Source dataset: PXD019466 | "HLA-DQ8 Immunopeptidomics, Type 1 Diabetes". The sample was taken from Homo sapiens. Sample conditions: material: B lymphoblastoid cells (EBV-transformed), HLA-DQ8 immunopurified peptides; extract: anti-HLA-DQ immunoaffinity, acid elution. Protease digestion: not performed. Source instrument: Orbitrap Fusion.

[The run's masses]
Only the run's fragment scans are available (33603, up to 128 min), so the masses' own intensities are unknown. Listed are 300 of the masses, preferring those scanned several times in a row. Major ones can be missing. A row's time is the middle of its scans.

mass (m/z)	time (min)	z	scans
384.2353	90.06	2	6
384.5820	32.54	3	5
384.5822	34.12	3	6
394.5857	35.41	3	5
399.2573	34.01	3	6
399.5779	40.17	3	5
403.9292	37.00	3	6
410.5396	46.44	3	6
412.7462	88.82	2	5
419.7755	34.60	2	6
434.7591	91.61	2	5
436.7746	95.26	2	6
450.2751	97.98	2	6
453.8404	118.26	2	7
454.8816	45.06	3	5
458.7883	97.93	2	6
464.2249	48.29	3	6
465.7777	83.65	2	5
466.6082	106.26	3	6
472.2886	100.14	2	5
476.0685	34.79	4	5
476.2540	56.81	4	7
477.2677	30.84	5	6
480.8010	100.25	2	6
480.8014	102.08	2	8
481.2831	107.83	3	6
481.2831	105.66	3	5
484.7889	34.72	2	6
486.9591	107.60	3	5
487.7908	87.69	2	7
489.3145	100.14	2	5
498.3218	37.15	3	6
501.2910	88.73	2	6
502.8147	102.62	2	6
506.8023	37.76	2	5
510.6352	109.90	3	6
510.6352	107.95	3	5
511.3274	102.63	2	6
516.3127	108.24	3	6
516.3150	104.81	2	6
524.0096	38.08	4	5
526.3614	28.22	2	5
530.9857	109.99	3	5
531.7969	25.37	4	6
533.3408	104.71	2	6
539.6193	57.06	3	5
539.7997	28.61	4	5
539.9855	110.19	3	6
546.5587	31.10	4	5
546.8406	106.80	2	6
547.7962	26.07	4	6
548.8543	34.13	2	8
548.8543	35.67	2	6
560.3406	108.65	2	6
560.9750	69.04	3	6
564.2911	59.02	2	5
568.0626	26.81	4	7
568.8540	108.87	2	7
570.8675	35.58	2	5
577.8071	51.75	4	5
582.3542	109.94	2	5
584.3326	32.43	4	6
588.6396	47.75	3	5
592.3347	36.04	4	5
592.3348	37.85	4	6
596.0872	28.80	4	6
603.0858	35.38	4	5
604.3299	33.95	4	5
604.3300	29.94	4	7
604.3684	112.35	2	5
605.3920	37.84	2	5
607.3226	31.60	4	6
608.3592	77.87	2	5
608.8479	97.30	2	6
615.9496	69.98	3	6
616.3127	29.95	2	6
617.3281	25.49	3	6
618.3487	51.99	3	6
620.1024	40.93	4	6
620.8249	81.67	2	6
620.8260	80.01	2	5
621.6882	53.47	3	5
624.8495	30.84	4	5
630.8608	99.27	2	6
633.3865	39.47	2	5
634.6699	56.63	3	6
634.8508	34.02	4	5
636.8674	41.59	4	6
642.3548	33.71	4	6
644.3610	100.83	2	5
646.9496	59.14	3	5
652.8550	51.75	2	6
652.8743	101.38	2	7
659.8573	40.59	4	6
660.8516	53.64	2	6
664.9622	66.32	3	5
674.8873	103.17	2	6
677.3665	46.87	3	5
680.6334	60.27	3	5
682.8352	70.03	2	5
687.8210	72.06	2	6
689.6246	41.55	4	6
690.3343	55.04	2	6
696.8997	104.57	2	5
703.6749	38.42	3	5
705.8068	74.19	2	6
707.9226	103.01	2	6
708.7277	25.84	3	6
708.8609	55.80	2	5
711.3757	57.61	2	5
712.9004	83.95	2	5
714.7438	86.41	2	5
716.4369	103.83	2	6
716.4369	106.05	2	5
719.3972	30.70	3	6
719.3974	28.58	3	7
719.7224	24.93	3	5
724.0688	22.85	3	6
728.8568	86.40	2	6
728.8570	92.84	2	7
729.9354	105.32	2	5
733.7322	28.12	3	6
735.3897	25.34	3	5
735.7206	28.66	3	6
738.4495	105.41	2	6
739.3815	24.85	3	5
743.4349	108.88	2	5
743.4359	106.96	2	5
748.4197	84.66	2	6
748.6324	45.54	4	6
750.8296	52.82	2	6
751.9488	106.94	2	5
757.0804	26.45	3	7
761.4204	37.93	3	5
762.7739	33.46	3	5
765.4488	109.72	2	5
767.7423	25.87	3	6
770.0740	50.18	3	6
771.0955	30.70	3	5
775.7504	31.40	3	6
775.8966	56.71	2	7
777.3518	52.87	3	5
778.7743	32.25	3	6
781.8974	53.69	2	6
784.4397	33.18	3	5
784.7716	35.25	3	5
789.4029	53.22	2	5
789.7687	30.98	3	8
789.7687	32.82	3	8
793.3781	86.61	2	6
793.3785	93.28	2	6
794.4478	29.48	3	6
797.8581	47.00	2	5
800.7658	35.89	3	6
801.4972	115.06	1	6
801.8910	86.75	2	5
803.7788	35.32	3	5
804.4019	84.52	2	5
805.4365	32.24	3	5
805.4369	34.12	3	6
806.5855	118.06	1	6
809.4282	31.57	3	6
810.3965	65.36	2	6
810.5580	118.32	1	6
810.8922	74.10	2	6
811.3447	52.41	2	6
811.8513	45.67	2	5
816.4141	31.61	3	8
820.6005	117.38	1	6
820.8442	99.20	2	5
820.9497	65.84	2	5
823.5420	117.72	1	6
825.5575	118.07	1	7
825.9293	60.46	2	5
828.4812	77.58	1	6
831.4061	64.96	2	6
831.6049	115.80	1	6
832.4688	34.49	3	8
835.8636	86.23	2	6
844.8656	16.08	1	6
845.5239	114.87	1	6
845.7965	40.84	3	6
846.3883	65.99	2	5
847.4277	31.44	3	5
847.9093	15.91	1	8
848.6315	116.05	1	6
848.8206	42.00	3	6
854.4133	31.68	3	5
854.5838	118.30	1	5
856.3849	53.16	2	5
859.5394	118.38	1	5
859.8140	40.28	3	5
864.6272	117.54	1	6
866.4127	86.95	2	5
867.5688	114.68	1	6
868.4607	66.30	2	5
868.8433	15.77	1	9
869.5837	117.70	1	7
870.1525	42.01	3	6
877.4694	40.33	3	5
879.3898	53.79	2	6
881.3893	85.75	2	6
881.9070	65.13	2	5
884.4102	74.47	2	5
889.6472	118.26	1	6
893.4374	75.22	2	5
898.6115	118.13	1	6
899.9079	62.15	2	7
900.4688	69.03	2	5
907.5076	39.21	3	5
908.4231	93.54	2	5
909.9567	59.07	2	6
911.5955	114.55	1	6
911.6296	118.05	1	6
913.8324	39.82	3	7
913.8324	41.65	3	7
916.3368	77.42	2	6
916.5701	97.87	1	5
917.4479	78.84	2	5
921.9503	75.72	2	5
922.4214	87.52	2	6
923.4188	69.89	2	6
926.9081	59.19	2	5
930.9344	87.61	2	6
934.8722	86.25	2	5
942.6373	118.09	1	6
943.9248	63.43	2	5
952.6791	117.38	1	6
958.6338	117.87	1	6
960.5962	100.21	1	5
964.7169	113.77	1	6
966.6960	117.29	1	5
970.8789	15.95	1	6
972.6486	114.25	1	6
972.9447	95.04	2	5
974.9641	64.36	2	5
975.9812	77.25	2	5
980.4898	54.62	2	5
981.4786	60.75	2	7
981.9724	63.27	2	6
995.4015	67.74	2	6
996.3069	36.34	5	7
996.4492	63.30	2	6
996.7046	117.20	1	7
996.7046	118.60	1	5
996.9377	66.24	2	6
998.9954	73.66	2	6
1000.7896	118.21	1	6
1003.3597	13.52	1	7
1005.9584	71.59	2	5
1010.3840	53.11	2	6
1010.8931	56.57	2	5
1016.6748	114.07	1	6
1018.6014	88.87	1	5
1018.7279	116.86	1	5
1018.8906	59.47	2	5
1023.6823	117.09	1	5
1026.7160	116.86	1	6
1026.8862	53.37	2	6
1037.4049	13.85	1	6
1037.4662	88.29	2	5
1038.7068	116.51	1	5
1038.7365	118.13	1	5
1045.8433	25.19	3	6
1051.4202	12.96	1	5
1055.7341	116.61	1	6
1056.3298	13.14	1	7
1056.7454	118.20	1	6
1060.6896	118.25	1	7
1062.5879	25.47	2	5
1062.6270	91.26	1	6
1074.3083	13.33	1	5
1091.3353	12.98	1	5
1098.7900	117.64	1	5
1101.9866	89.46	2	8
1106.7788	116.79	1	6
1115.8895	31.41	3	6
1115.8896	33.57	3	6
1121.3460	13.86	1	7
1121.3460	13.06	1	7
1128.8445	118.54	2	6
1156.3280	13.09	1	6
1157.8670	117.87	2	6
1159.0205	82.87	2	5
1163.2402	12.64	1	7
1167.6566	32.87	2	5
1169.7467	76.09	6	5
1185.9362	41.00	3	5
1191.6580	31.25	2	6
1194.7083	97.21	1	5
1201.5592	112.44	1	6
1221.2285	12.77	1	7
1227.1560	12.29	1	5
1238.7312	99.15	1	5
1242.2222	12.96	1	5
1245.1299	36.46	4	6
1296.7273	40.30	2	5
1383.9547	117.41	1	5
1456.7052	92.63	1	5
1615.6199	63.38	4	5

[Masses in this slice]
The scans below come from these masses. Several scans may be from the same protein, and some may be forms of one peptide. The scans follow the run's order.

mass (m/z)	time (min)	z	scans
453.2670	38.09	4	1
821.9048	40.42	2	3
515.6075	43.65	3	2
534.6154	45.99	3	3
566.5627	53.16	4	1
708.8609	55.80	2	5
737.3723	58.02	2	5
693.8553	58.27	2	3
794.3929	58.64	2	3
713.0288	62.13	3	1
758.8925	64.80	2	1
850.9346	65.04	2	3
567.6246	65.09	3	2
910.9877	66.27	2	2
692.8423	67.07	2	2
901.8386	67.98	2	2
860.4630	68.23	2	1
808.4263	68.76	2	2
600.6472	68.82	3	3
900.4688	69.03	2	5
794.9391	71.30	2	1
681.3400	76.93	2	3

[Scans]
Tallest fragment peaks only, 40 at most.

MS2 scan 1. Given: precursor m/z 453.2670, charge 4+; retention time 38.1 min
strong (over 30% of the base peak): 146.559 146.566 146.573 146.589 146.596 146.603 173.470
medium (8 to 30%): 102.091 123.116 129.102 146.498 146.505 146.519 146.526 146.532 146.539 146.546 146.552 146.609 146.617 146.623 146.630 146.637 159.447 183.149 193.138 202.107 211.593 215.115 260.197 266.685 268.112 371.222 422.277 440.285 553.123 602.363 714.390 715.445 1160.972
Plausible peptides:
* KPITPETAEKLARDLK [90%]
Peak labels: y1-H2O 129.102, y2 260.197, y7²⁺ 422.277, b4 440.285, y5 602.363, y6 715.445

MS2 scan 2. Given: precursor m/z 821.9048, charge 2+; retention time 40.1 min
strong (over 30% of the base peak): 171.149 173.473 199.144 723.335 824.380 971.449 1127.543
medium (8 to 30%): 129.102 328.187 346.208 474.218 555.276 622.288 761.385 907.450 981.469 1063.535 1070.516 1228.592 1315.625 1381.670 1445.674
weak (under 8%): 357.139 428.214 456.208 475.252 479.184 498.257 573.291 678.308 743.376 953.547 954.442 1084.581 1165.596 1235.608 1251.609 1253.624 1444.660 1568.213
Plausible peptides:
* VVESTGVFTTM[Oxidation]EKAGA [99%]
Peak labels: a2 171.149, b2 199.144, b3 328.187, y4 346.208, y5 475.252, internal-TTM[Oxidation]E 479.184, b5-H2O 498.257, b6-H2O 555.276, b6 573.291, y6 622.288, y7 723.335, y8 824.380, y9-CH4SO 907.450, y9 971.449, y10 1070.516, y11 1127.543, y12 1228.592, y13 1315.625, y14 1444.660

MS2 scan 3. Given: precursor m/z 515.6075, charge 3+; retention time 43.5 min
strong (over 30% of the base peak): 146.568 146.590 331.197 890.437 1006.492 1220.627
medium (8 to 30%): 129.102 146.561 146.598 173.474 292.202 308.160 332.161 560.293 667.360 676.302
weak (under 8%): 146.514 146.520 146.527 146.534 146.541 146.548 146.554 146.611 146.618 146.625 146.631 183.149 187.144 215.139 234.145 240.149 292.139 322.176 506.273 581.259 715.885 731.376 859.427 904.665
Plausible peptides:
* NPITIFQERDPSK [99%]
Peak labels: y1-H2O 129.102, internal-IT-CO 187.144, internal-IT 215.139, y2 234.145, b3-NH3 308.160, y3 331.197, y9²⁺ 560.293, y11²⁺ 667.360, y12²⁺ 715.885, y7 859.427, y8 1006.492, y10 1220.627

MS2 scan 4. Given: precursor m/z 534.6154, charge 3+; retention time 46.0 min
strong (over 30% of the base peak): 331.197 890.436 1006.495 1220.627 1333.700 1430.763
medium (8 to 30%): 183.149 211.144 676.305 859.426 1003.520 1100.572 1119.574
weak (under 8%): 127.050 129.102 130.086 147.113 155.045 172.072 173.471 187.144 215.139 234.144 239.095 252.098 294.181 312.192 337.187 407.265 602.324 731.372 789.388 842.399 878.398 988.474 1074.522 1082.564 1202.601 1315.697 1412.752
Relative to scan 3, this peptide measures about 57.02 Da heavier. The peaks in common include scan 3's y2, y3, y7, y8 and y10.
Plausible peptides:
* GNPITIFQERDPSK [99%]
Peak labels: y1-H2O 129.102, y1-NH3 130.086, y1 147.113, b2-NH3 155.045, b2 172.072, internal-PI-CO 183.149, internal-IT-CO 187.144, internal-PI 211.144, internal-IT 215.139, y2 234.144, b3-NH3 252.098, internal-PIT-H2O 294.181, internal-PIT 312.192, y3 331.197, y5 602.324, y6 731.372, y7-NH3 842.399, y7 859.426, y8 1006.495, y9 1119.574, y10 1220.627, y11-H2O 1315.697, y11 1333.700, y12-H2O 1412.752, y12 1430.763

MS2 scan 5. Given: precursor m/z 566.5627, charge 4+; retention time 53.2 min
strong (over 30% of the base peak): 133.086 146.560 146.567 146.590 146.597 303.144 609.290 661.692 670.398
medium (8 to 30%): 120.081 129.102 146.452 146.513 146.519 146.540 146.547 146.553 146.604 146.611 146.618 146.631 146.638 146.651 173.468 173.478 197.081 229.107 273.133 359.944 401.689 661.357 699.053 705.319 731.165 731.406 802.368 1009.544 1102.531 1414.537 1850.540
Plausible peptides: unidentified

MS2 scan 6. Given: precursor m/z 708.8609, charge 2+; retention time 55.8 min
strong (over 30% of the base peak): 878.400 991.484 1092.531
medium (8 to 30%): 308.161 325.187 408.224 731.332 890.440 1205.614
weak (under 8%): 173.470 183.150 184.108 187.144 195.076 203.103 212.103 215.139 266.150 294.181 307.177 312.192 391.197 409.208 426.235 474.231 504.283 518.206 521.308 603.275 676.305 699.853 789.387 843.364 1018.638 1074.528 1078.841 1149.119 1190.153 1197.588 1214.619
Against scan 3, the neutral mass is about 128.09 Da lighter. Moved by the same mass: that scan's y3 to 203.103 (y2 here), y7 to 731.332 (y6 here), y8 to 878.400 (y7 here), y10 to 1092.531 (y9 here).
Plausible peptides:
* NPITIFQERDPS [99%]
Peak labels: a2 184.108, internal-IT-CO 187.144, b2-NH3 195.076, y2 203.103, b2 212.103, internal-IT 215.139, internal-PIT-H2O 294.181, b3-H2O 307.177, b3-NH3 308.161, internal-PIT 312.192, b3 325.187, b4-H2O 408.224, b4-NH3 409.208, b4 426.235, y4 474.231, b5-H2O 521.308, y5 603.275, precursor-H2O²⁺ 699.853, y6 731.332, y7 878.400, y8 991.484, y9-H2O 1074.528, y9 1092.531, b10-NH3 1197.588, y10 1205.614, b10 1214.619

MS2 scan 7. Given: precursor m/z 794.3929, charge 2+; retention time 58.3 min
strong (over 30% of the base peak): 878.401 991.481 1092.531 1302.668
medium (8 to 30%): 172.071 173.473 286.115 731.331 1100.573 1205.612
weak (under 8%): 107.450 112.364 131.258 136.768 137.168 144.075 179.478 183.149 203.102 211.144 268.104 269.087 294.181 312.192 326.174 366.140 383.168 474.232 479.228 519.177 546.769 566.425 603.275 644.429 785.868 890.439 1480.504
Relative to scan 6, this peptide measures about 171.06 Da heavier. Recurring here: scan 6's y2, y4, y5, y6, y7, y8, y9 and y10. Shifted by that mass: scan 6's b2 to 383.168 (b4 here).
Plausible peptides:
* NGNPITIFQERDPS [99%]
Peak labels: a2 144.075, b2 172.071, internal-PI-CO 183.149, y2 203.102, internal-PI 211.144, b3-H2O 268.104, b3-NH3 269.087, b3 286.115, internal-PIT-H2O 294.181, internal-PIT 312.192, b4-NH3 366.140, b4 383.168, y4 474.232, b5-NH3 479.228, y9²⁺ 546.769, y5 603.275, y6 731.331, y7 878.401, y8 991.481, y9 1092.531, y10 1205.612, y11 1302.668

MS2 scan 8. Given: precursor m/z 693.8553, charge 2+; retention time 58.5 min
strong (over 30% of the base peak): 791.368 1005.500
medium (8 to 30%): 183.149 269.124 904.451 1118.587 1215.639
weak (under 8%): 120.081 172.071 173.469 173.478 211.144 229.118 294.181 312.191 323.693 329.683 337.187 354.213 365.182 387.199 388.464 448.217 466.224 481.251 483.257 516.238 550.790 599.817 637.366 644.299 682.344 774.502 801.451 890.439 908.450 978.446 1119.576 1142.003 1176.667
Compared with scan 4, the neutral mass is about 215.13 Da lighter. The peaks in common include scan 4's b2. Shifted by that mass: that scan's y5 to 387.199 (y3 here), y6 to 516.238 (y4 here), y7 to 644.299 (y5 here), y8 to 791.368 (y6 here), y9 to 904.451 (y7 here).
Plausible peptides:
* GNPITIFQERDP [99%]
Peak labels: imm F 120.081, b2 172.071, internal-PI-CO 183.149, internal-PI 211.144, b3 269.124, internal-PIT-H2O 294.181, internal-PIT 312.191, b4-NH3 365.182, y3 387.199, b5-NH3 466.224, b5 483.257, y4 516.238, y9-H2O²⁺ 550.790, y5 644.299, y6 791.368, y7 904.451, y8 1005.500, y9 1118.587, y10 1215.639

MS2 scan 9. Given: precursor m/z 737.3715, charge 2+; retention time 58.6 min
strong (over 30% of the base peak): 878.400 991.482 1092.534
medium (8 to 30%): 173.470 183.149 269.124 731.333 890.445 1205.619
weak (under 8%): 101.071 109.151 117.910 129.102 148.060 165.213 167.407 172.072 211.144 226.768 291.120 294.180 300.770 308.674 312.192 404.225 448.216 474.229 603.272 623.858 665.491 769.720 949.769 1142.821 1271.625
Compared with scan 6, the neutral mass is about 57.02 Da heavier. Recurring here: scan 6's y4, y5, y6, y7, y8, y9 and y10. Moved by the same mass: scan 6's b2 to 269.124 (b3 here), b10 to 1271.625 (b11 here).
Plausible peptides:
* GNPITIFQERDPS [99%]
Peak labels: imm Q 101.071, b2 172.072, internal-PI-CO 183.149, internal-PI 211.144, b3 269.124, internal-PIT-H2O 294.180, internal-PIT 312.192, y4 474.229, y5 603.272, y6 731.333, y7 878.400, y8 991.482, y9 1092.534, y10 1205.619, b11 1271.625

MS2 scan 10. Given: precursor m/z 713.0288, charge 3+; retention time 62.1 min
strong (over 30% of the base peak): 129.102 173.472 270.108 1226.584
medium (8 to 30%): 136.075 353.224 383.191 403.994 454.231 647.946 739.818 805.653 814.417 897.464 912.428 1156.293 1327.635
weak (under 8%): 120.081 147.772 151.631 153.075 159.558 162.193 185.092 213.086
Plausible peptides:
* DPGLAGVSLTGGLSYKEDTKE [90%]
Peak labels: imm Y 136.075, a2 185.092, b2 213.086, b3 270.108, b4 383.191, b5 454.231, b17-H2O²⁺ 814.417, y7 912.428, y11 1226.584, y12 1327.635

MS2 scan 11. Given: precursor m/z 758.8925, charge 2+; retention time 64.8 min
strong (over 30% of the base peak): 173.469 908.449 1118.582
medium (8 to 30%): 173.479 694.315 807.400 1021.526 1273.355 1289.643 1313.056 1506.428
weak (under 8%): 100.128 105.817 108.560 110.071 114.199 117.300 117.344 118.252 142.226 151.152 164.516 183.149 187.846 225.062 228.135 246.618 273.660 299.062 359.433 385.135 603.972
Plausible peptides:
* INGNPITIFQERD [99%]
Peak labels: b2 228.135, y5 694.315, y6 807.400, y7 908.449, y8 1021.526, y9 1118.582, y11 1289.643

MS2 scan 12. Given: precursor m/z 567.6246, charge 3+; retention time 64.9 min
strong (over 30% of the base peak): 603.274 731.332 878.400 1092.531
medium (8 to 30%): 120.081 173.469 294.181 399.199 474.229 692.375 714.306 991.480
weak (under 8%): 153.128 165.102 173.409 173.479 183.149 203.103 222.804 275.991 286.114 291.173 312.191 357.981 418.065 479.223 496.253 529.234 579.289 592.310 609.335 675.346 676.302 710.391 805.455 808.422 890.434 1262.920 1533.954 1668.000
Relative to scan 7, the neutral mass is about 113.08 Da heavier. Recurring here: that scan's y2, y4, y5, y6, y7, y8 and y9. Shifted by that mass: scan 7's b3 to 399.199 (b4 here), b4 to 496.253 (b5 here).
Plausible peptides:
* INGNPITIFQERDPS [99%]
Peak labels: imm F 120.081, y2 203.103, internal-NGN 286.114, internal-PIT-H2O 294.181, internal-PIT 312.191, b4 399.199, y4 474.229, b5-NH3 479.223, b5 496.253, internal-QERD 529.234, b6-NH3 592.310, y5 603.274, b6 609.335, b12²⁺ 692.375, b7 710.391, y6-NH3 714.306, y6 731.332, b8-H2O 805.455, y7 878.400, y8 991.480, y9 1092.531

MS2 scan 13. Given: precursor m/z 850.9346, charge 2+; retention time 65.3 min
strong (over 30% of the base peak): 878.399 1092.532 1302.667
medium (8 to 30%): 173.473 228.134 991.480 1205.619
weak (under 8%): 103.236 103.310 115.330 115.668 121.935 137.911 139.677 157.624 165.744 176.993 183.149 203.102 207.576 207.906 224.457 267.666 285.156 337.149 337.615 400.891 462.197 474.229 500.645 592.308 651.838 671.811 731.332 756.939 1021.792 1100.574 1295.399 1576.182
The same neutral mass as scan 12, at another charge and at about the same time. Recurring here: scan 12's y2, y4, y6, y7, y8 and y9.
Plausible peptides:
* INGNPITIFQERDPS [99%]
Peak labels: y2 203.102, b2 228.134, b3 285.156, y4 474.229, b6-NH3 592.308, y11²⁺ 651.838, y6 731.332, y7 878.399, y8 991.480, y9 1092.532, y10 1205.619, y11 1302.667

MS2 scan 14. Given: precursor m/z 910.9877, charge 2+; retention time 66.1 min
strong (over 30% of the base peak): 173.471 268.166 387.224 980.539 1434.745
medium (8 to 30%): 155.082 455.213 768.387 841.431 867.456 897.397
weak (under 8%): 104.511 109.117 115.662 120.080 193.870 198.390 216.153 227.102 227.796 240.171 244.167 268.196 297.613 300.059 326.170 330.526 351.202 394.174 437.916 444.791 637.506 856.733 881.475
Plausible peptides:
* GPKEGEAVVLPEVEPGLT [90%]
Peak labels: b2 155.082, internal-PE 227.102, internal-PGL 268.166, internal-PEV 326.170, y4 387.224, internal-PEVE 455.213, b8 768.387, y8 841.431, b9 867.456, b10 980.539, b14 1434.745

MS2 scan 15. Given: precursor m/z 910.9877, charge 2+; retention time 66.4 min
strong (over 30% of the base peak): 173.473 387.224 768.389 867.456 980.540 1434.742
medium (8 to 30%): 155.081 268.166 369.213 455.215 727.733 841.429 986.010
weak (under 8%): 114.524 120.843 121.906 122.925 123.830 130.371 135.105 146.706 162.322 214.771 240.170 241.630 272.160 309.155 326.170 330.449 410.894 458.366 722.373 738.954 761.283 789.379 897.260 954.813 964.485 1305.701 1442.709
The same precursor as scan 14 and at about the same time. Shared peaks include that scan's b2, b8, b9, b10, b14, y4 and y8.
Plausible peptides:
* GPKEGEAVVLPEVEPGLT [90%]
Peak labels: b2 155.081, internal-PGL 268.166, y3-H2O 272.160, internal-PEV 326.170, y4-H2O 369.213, y4 387.224, internal-PEVE 455.215, b8 768.389, y8 841.429, b9 867.456, b10 980.540, b13 1305.701, b14 1434.742

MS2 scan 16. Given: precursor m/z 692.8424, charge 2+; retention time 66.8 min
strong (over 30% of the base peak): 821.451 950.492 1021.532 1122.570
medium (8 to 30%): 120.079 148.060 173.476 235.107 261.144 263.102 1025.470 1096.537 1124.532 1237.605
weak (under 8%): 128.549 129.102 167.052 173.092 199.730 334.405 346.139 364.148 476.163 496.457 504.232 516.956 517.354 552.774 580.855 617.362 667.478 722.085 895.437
Plausible peptides:
* FDTAEGFRTVLE [99%]
Peak labels: imm F 120.079, y1 148.060, internal-TA 173.092, a2 235.107, y2 261.144, b2 263.102, b3-H2O 346.139, b3 364.148, b9-H2O²⁺ 504.232, y5 617.362, y7 821.451, y8 950.492, y9 1021.532, b9 1025.470, a10 1096.537, y10 1122.570, b10 1124.532, b11 1237.605

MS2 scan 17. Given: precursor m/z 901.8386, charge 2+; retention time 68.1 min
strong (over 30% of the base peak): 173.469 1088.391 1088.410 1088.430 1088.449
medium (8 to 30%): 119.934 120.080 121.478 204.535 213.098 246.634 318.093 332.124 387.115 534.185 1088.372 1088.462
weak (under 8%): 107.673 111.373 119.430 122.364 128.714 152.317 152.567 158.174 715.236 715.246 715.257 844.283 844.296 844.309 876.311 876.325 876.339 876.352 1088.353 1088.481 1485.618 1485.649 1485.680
Plausible peptides:
* SDDSFYPFEDEEEHG [90%]
Peak labels: imm F 120.080, y2 213.098, b3 318.093, b4-H2O 387.115, b5-H2O 534.185, b6 715.257, y7 844.296, y9 1088.410, b9 1088.430

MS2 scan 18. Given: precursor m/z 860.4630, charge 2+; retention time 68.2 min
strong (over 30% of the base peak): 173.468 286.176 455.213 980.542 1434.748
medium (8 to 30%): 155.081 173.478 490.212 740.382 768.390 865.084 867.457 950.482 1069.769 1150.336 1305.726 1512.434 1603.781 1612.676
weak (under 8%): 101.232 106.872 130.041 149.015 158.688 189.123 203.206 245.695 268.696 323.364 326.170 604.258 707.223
Compared with scan 14, the neutral mass is about 101.05 Da lighter. The peaks in common include that scan's b2, b8, b9, b10 and b14. Moved by the same mass: scan 14's y4 to 286.176 (y3 here), y8 to 740.382 (y7 here).
Plausible peptides:
* GPKEGEAVVLPEVEPGL [90%]
Peak labels: b2 155.081, y2 189.123, y3 286.176, internal-PEV 326.170, internal-PEVE 455.213, y7 740.382, b8 768.390, b9 867.457, b10 980.542, b14 1434.748

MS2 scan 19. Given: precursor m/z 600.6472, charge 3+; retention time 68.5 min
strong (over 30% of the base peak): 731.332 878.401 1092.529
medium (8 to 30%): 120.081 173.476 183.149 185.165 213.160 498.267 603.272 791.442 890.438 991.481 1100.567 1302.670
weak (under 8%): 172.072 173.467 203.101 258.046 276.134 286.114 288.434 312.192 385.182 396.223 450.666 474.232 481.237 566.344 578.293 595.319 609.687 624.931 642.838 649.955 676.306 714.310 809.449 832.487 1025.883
Compared with scan 13, the neutral mass is about 99.07 Da heavier. Recurring here: that scan's y2, y4, y6, y7, y8, y9 and y11.
Plausible peptides:
* VINGNPITIFQERDPS [99%]
Peak labels: imm F 120.081, internal-NG 172.072, a2 185.165, y2 203.101, b2 213.160, internal-FQ 276.134, internal-NGN 286.114, internal-PIT 312.192, y4 474.232, b5-NH3 481.237, b5 498.267, b6-NH3 578.293, b6 595.319, y5 603.272, y11-H2O²⁺ 642.838, y6-NH3 714.310, y6 731.332, b8-H2O 791.442, b8 809.449, y7 878.401, y8 991.481, y9 1092.529, y11 1302.670

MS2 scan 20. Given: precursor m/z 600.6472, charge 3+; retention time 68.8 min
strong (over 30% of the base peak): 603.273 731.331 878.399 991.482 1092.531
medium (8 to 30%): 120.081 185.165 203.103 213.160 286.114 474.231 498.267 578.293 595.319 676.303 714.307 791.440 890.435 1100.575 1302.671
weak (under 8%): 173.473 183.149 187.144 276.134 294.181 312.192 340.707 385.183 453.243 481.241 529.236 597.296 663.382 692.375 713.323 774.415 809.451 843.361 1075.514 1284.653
The same precursor as scan 19 and at about the same time. Recurring here: scan 19's y2, y4, y5, y6, y7, y8, y9 and y11.
Plausible peptides:
* VINGNPITIFQERDPS [99%]
Peak labels: imm F 120.081, a2 185.165, y2 203.103, b2 213.160, internal-FQ 276.134, internal-NGN 286.114, internal-PIT-H2O 294.181, internal-PIT 312.192, y4 474.231, b5-NH3 481.241, b5 498.267, internal-QERD 529.236, b6-NH3 578.293, b6 595.319, y5 603.273, y6-H2O 713.323, y6-NH3 714.307, y6 731.331, b8-H2O 791.440, b8 809.451, y7 878.399, y8 991.482, y9-NH3 1075.514, y9 1092.531, y11-H2O 1284.653, y11 1302.671

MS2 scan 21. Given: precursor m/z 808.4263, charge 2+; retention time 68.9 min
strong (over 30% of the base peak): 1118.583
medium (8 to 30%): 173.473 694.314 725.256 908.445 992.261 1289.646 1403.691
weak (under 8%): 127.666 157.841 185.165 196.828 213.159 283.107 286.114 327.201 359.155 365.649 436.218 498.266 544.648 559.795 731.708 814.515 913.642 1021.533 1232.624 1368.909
Against scan 11, this peptide measures about 99.07 Da heavier. Recurring here: that scan's y5, y7, y8, y9 and y11. Shifted by that mass: that scan's b2 to 327.201 (b3 here).
Plausible peptides:
* VINGNPITIFQERD [99%]
Peak labels: a2 185.165, b2 213.159, internal-NGN 286.114, b3 327.201, b5 498.266, y9²⁺ 559.795, y5 694.314, y7 908.445, y8 1021.533, y9 1118.583, y10 1232.624, y11 1289.646, y12 1403.691

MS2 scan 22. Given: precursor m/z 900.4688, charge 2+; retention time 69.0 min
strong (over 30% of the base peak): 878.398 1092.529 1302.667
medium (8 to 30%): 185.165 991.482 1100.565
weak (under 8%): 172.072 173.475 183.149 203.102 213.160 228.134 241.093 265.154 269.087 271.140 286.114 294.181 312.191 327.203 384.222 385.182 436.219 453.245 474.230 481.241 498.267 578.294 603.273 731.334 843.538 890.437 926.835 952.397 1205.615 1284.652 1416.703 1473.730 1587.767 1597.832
The same neutral mass as scan 19, in a different charge state and at about the same time. Shared peaks include that scan's y2, y4, y5, y6, y7, y8, y9 and y11.
Plausible peptides:
* VINGNPITIFQERDPS [99%]
Peak labels: internal-NG 172.072, a2 185.165, y2 203.102, b2 213.160, internal-IN 228.134, internal-NGN 286.114, internal-PIT-H2O 294.181, internal-PIT 312.191, b3 327.203, b4 384.222, y4 474.230, b5-NH3 481.241, b5 498.267, b6-NH3 578.294, y5 603.273, y6 731.334, y7 878.398, y8 991.482, y9 1092.529, y10 1205.615, y11-H2O 1284.652, y11 1302.667, y12 1416.703, y13 1473.730, y14 1587.767, b14 1597.832

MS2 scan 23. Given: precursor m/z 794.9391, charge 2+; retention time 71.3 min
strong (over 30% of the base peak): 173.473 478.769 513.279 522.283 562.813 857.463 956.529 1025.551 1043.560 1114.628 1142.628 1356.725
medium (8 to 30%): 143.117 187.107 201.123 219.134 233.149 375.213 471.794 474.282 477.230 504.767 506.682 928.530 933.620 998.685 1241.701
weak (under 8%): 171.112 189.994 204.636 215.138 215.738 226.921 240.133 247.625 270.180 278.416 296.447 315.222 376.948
Plausible peptides:
* AFRVPTANVSVVDLT [99%]
Peak labels: internal-VS 187.107, y2-H2O 215.138, y2 233.149, b3 375.213, b4 474.282, b9²⁺ 478.769, b10-H2O²⁺ 513.279, b10²⁺ 522.283, b11-H2O²⁺ 562.813, b8 857.463, a9 928.530, b9 956.529, b10-H2O 1025.551, b10 1043.560, a11 1114.628, b11 1142.628, b12 1241.701, b13 1356.725

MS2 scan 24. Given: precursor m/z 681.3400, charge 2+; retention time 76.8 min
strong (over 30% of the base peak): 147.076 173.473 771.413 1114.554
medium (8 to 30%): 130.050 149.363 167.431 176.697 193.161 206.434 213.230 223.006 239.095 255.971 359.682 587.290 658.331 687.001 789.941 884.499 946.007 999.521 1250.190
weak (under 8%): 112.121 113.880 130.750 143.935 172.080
Plausible peptides:
* [Gln->pyro-Glu]-QPAAVHALIDDTQ [99%]
Peak labels: y1-NH3 130.050, y1 147.076, b6 587.290, b7 658.331, b8 771.413, b9 884.499, b10 999.521, b11 1114.554

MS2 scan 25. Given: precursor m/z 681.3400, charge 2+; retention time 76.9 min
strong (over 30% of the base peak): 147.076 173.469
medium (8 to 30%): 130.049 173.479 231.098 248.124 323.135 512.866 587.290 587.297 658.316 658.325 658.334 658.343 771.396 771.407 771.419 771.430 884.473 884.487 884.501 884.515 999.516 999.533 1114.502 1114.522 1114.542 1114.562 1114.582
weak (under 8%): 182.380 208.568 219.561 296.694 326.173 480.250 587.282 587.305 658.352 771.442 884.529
The same precursor as scan 24 and at about the same time. The peaks in common include that scan's b6, b7, b8, b9, b10, b11 and y1.
Plausible peptides:
* [Gln->pyro-Glu]-QPAAVHALIDDTQ [99%]
Peak labels: y1-NH3 130.049, y1 147.076, y2-NH3 231.098, y2 248.124, b6 587.297, b7 658.334, b8 771.419, b9 884.501, b10 999.533, b11 1114.562

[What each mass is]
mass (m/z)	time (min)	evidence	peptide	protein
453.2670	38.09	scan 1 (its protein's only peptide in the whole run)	KPITPETAEKLARDLK	CDC42 (rests on one peptide)
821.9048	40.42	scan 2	VVESTGVFTTM[Oxidation]EKAGA	GAPDH
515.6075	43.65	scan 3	NPITIFQERDPSK	GAPDH
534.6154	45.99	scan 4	GNPITIFQERDPSK	GAPDH
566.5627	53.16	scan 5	no label	-
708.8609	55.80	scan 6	NPITIFQERDPS	GAPDH
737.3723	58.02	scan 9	GNPITIFQERDPS	GAPDH
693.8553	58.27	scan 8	GNPITIFQERDP	GAPDH
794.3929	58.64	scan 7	NGNPITIFQERDPS	GAPDH
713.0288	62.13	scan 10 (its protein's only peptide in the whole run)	DPGLAGVSLTGGLSYKEDTKE	TNFSF9 (rests on one peptide)
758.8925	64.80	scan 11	INGNPITIFQERD	GAPDH
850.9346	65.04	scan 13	INGNPITIFQERDPS	GAPDH
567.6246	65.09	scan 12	INGNPITIFQERDPS	GAPDH
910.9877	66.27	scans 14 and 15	GPKEGEAVVLPEVEPGLT	SDC1
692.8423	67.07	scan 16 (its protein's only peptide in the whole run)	FDTAEGFRTVLE	OAS2 (rests on one peptide)
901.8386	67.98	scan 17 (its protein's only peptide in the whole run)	SDDSFYPFEDEEEHG	ANKRD33B (rests on one peptide)
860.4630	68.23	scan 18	GPKEGEAVVLPEVEPGL	SDC1
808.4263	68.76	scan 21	VINGNPITIFQERD	GAPDH
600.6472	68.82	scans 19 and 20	VINGNPITIFQERDPS	GAPDH
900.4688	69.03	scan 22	VINGNPITIFQERDPS	GAPDH
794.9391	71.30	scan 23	AFRVPTANVSVVDLT	GAPDH
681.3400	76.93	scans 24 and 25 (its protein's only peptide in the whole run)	[Gln->pyro-Glu]-QPAAVHALIDDTQ	EXTL2 (rests on one peptide)

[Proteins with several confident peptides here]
- Scans 2, 3, 4, 6, 7, 8, 9, 11, 12, 13, 19, 20, 21, 22 and 23: 12 peptides of Glyceraldehyde-3-phosphate dehydrogenase (GAPDH, P04406). These scans cover residues 68-84, 95-110 and 232-246 of its 335 residues.
- Scans 14, 15 and 18: 2 peptides of Syndecan-1 (SDC1, P18827). These scans cover residues 98-115 of its 310 residues.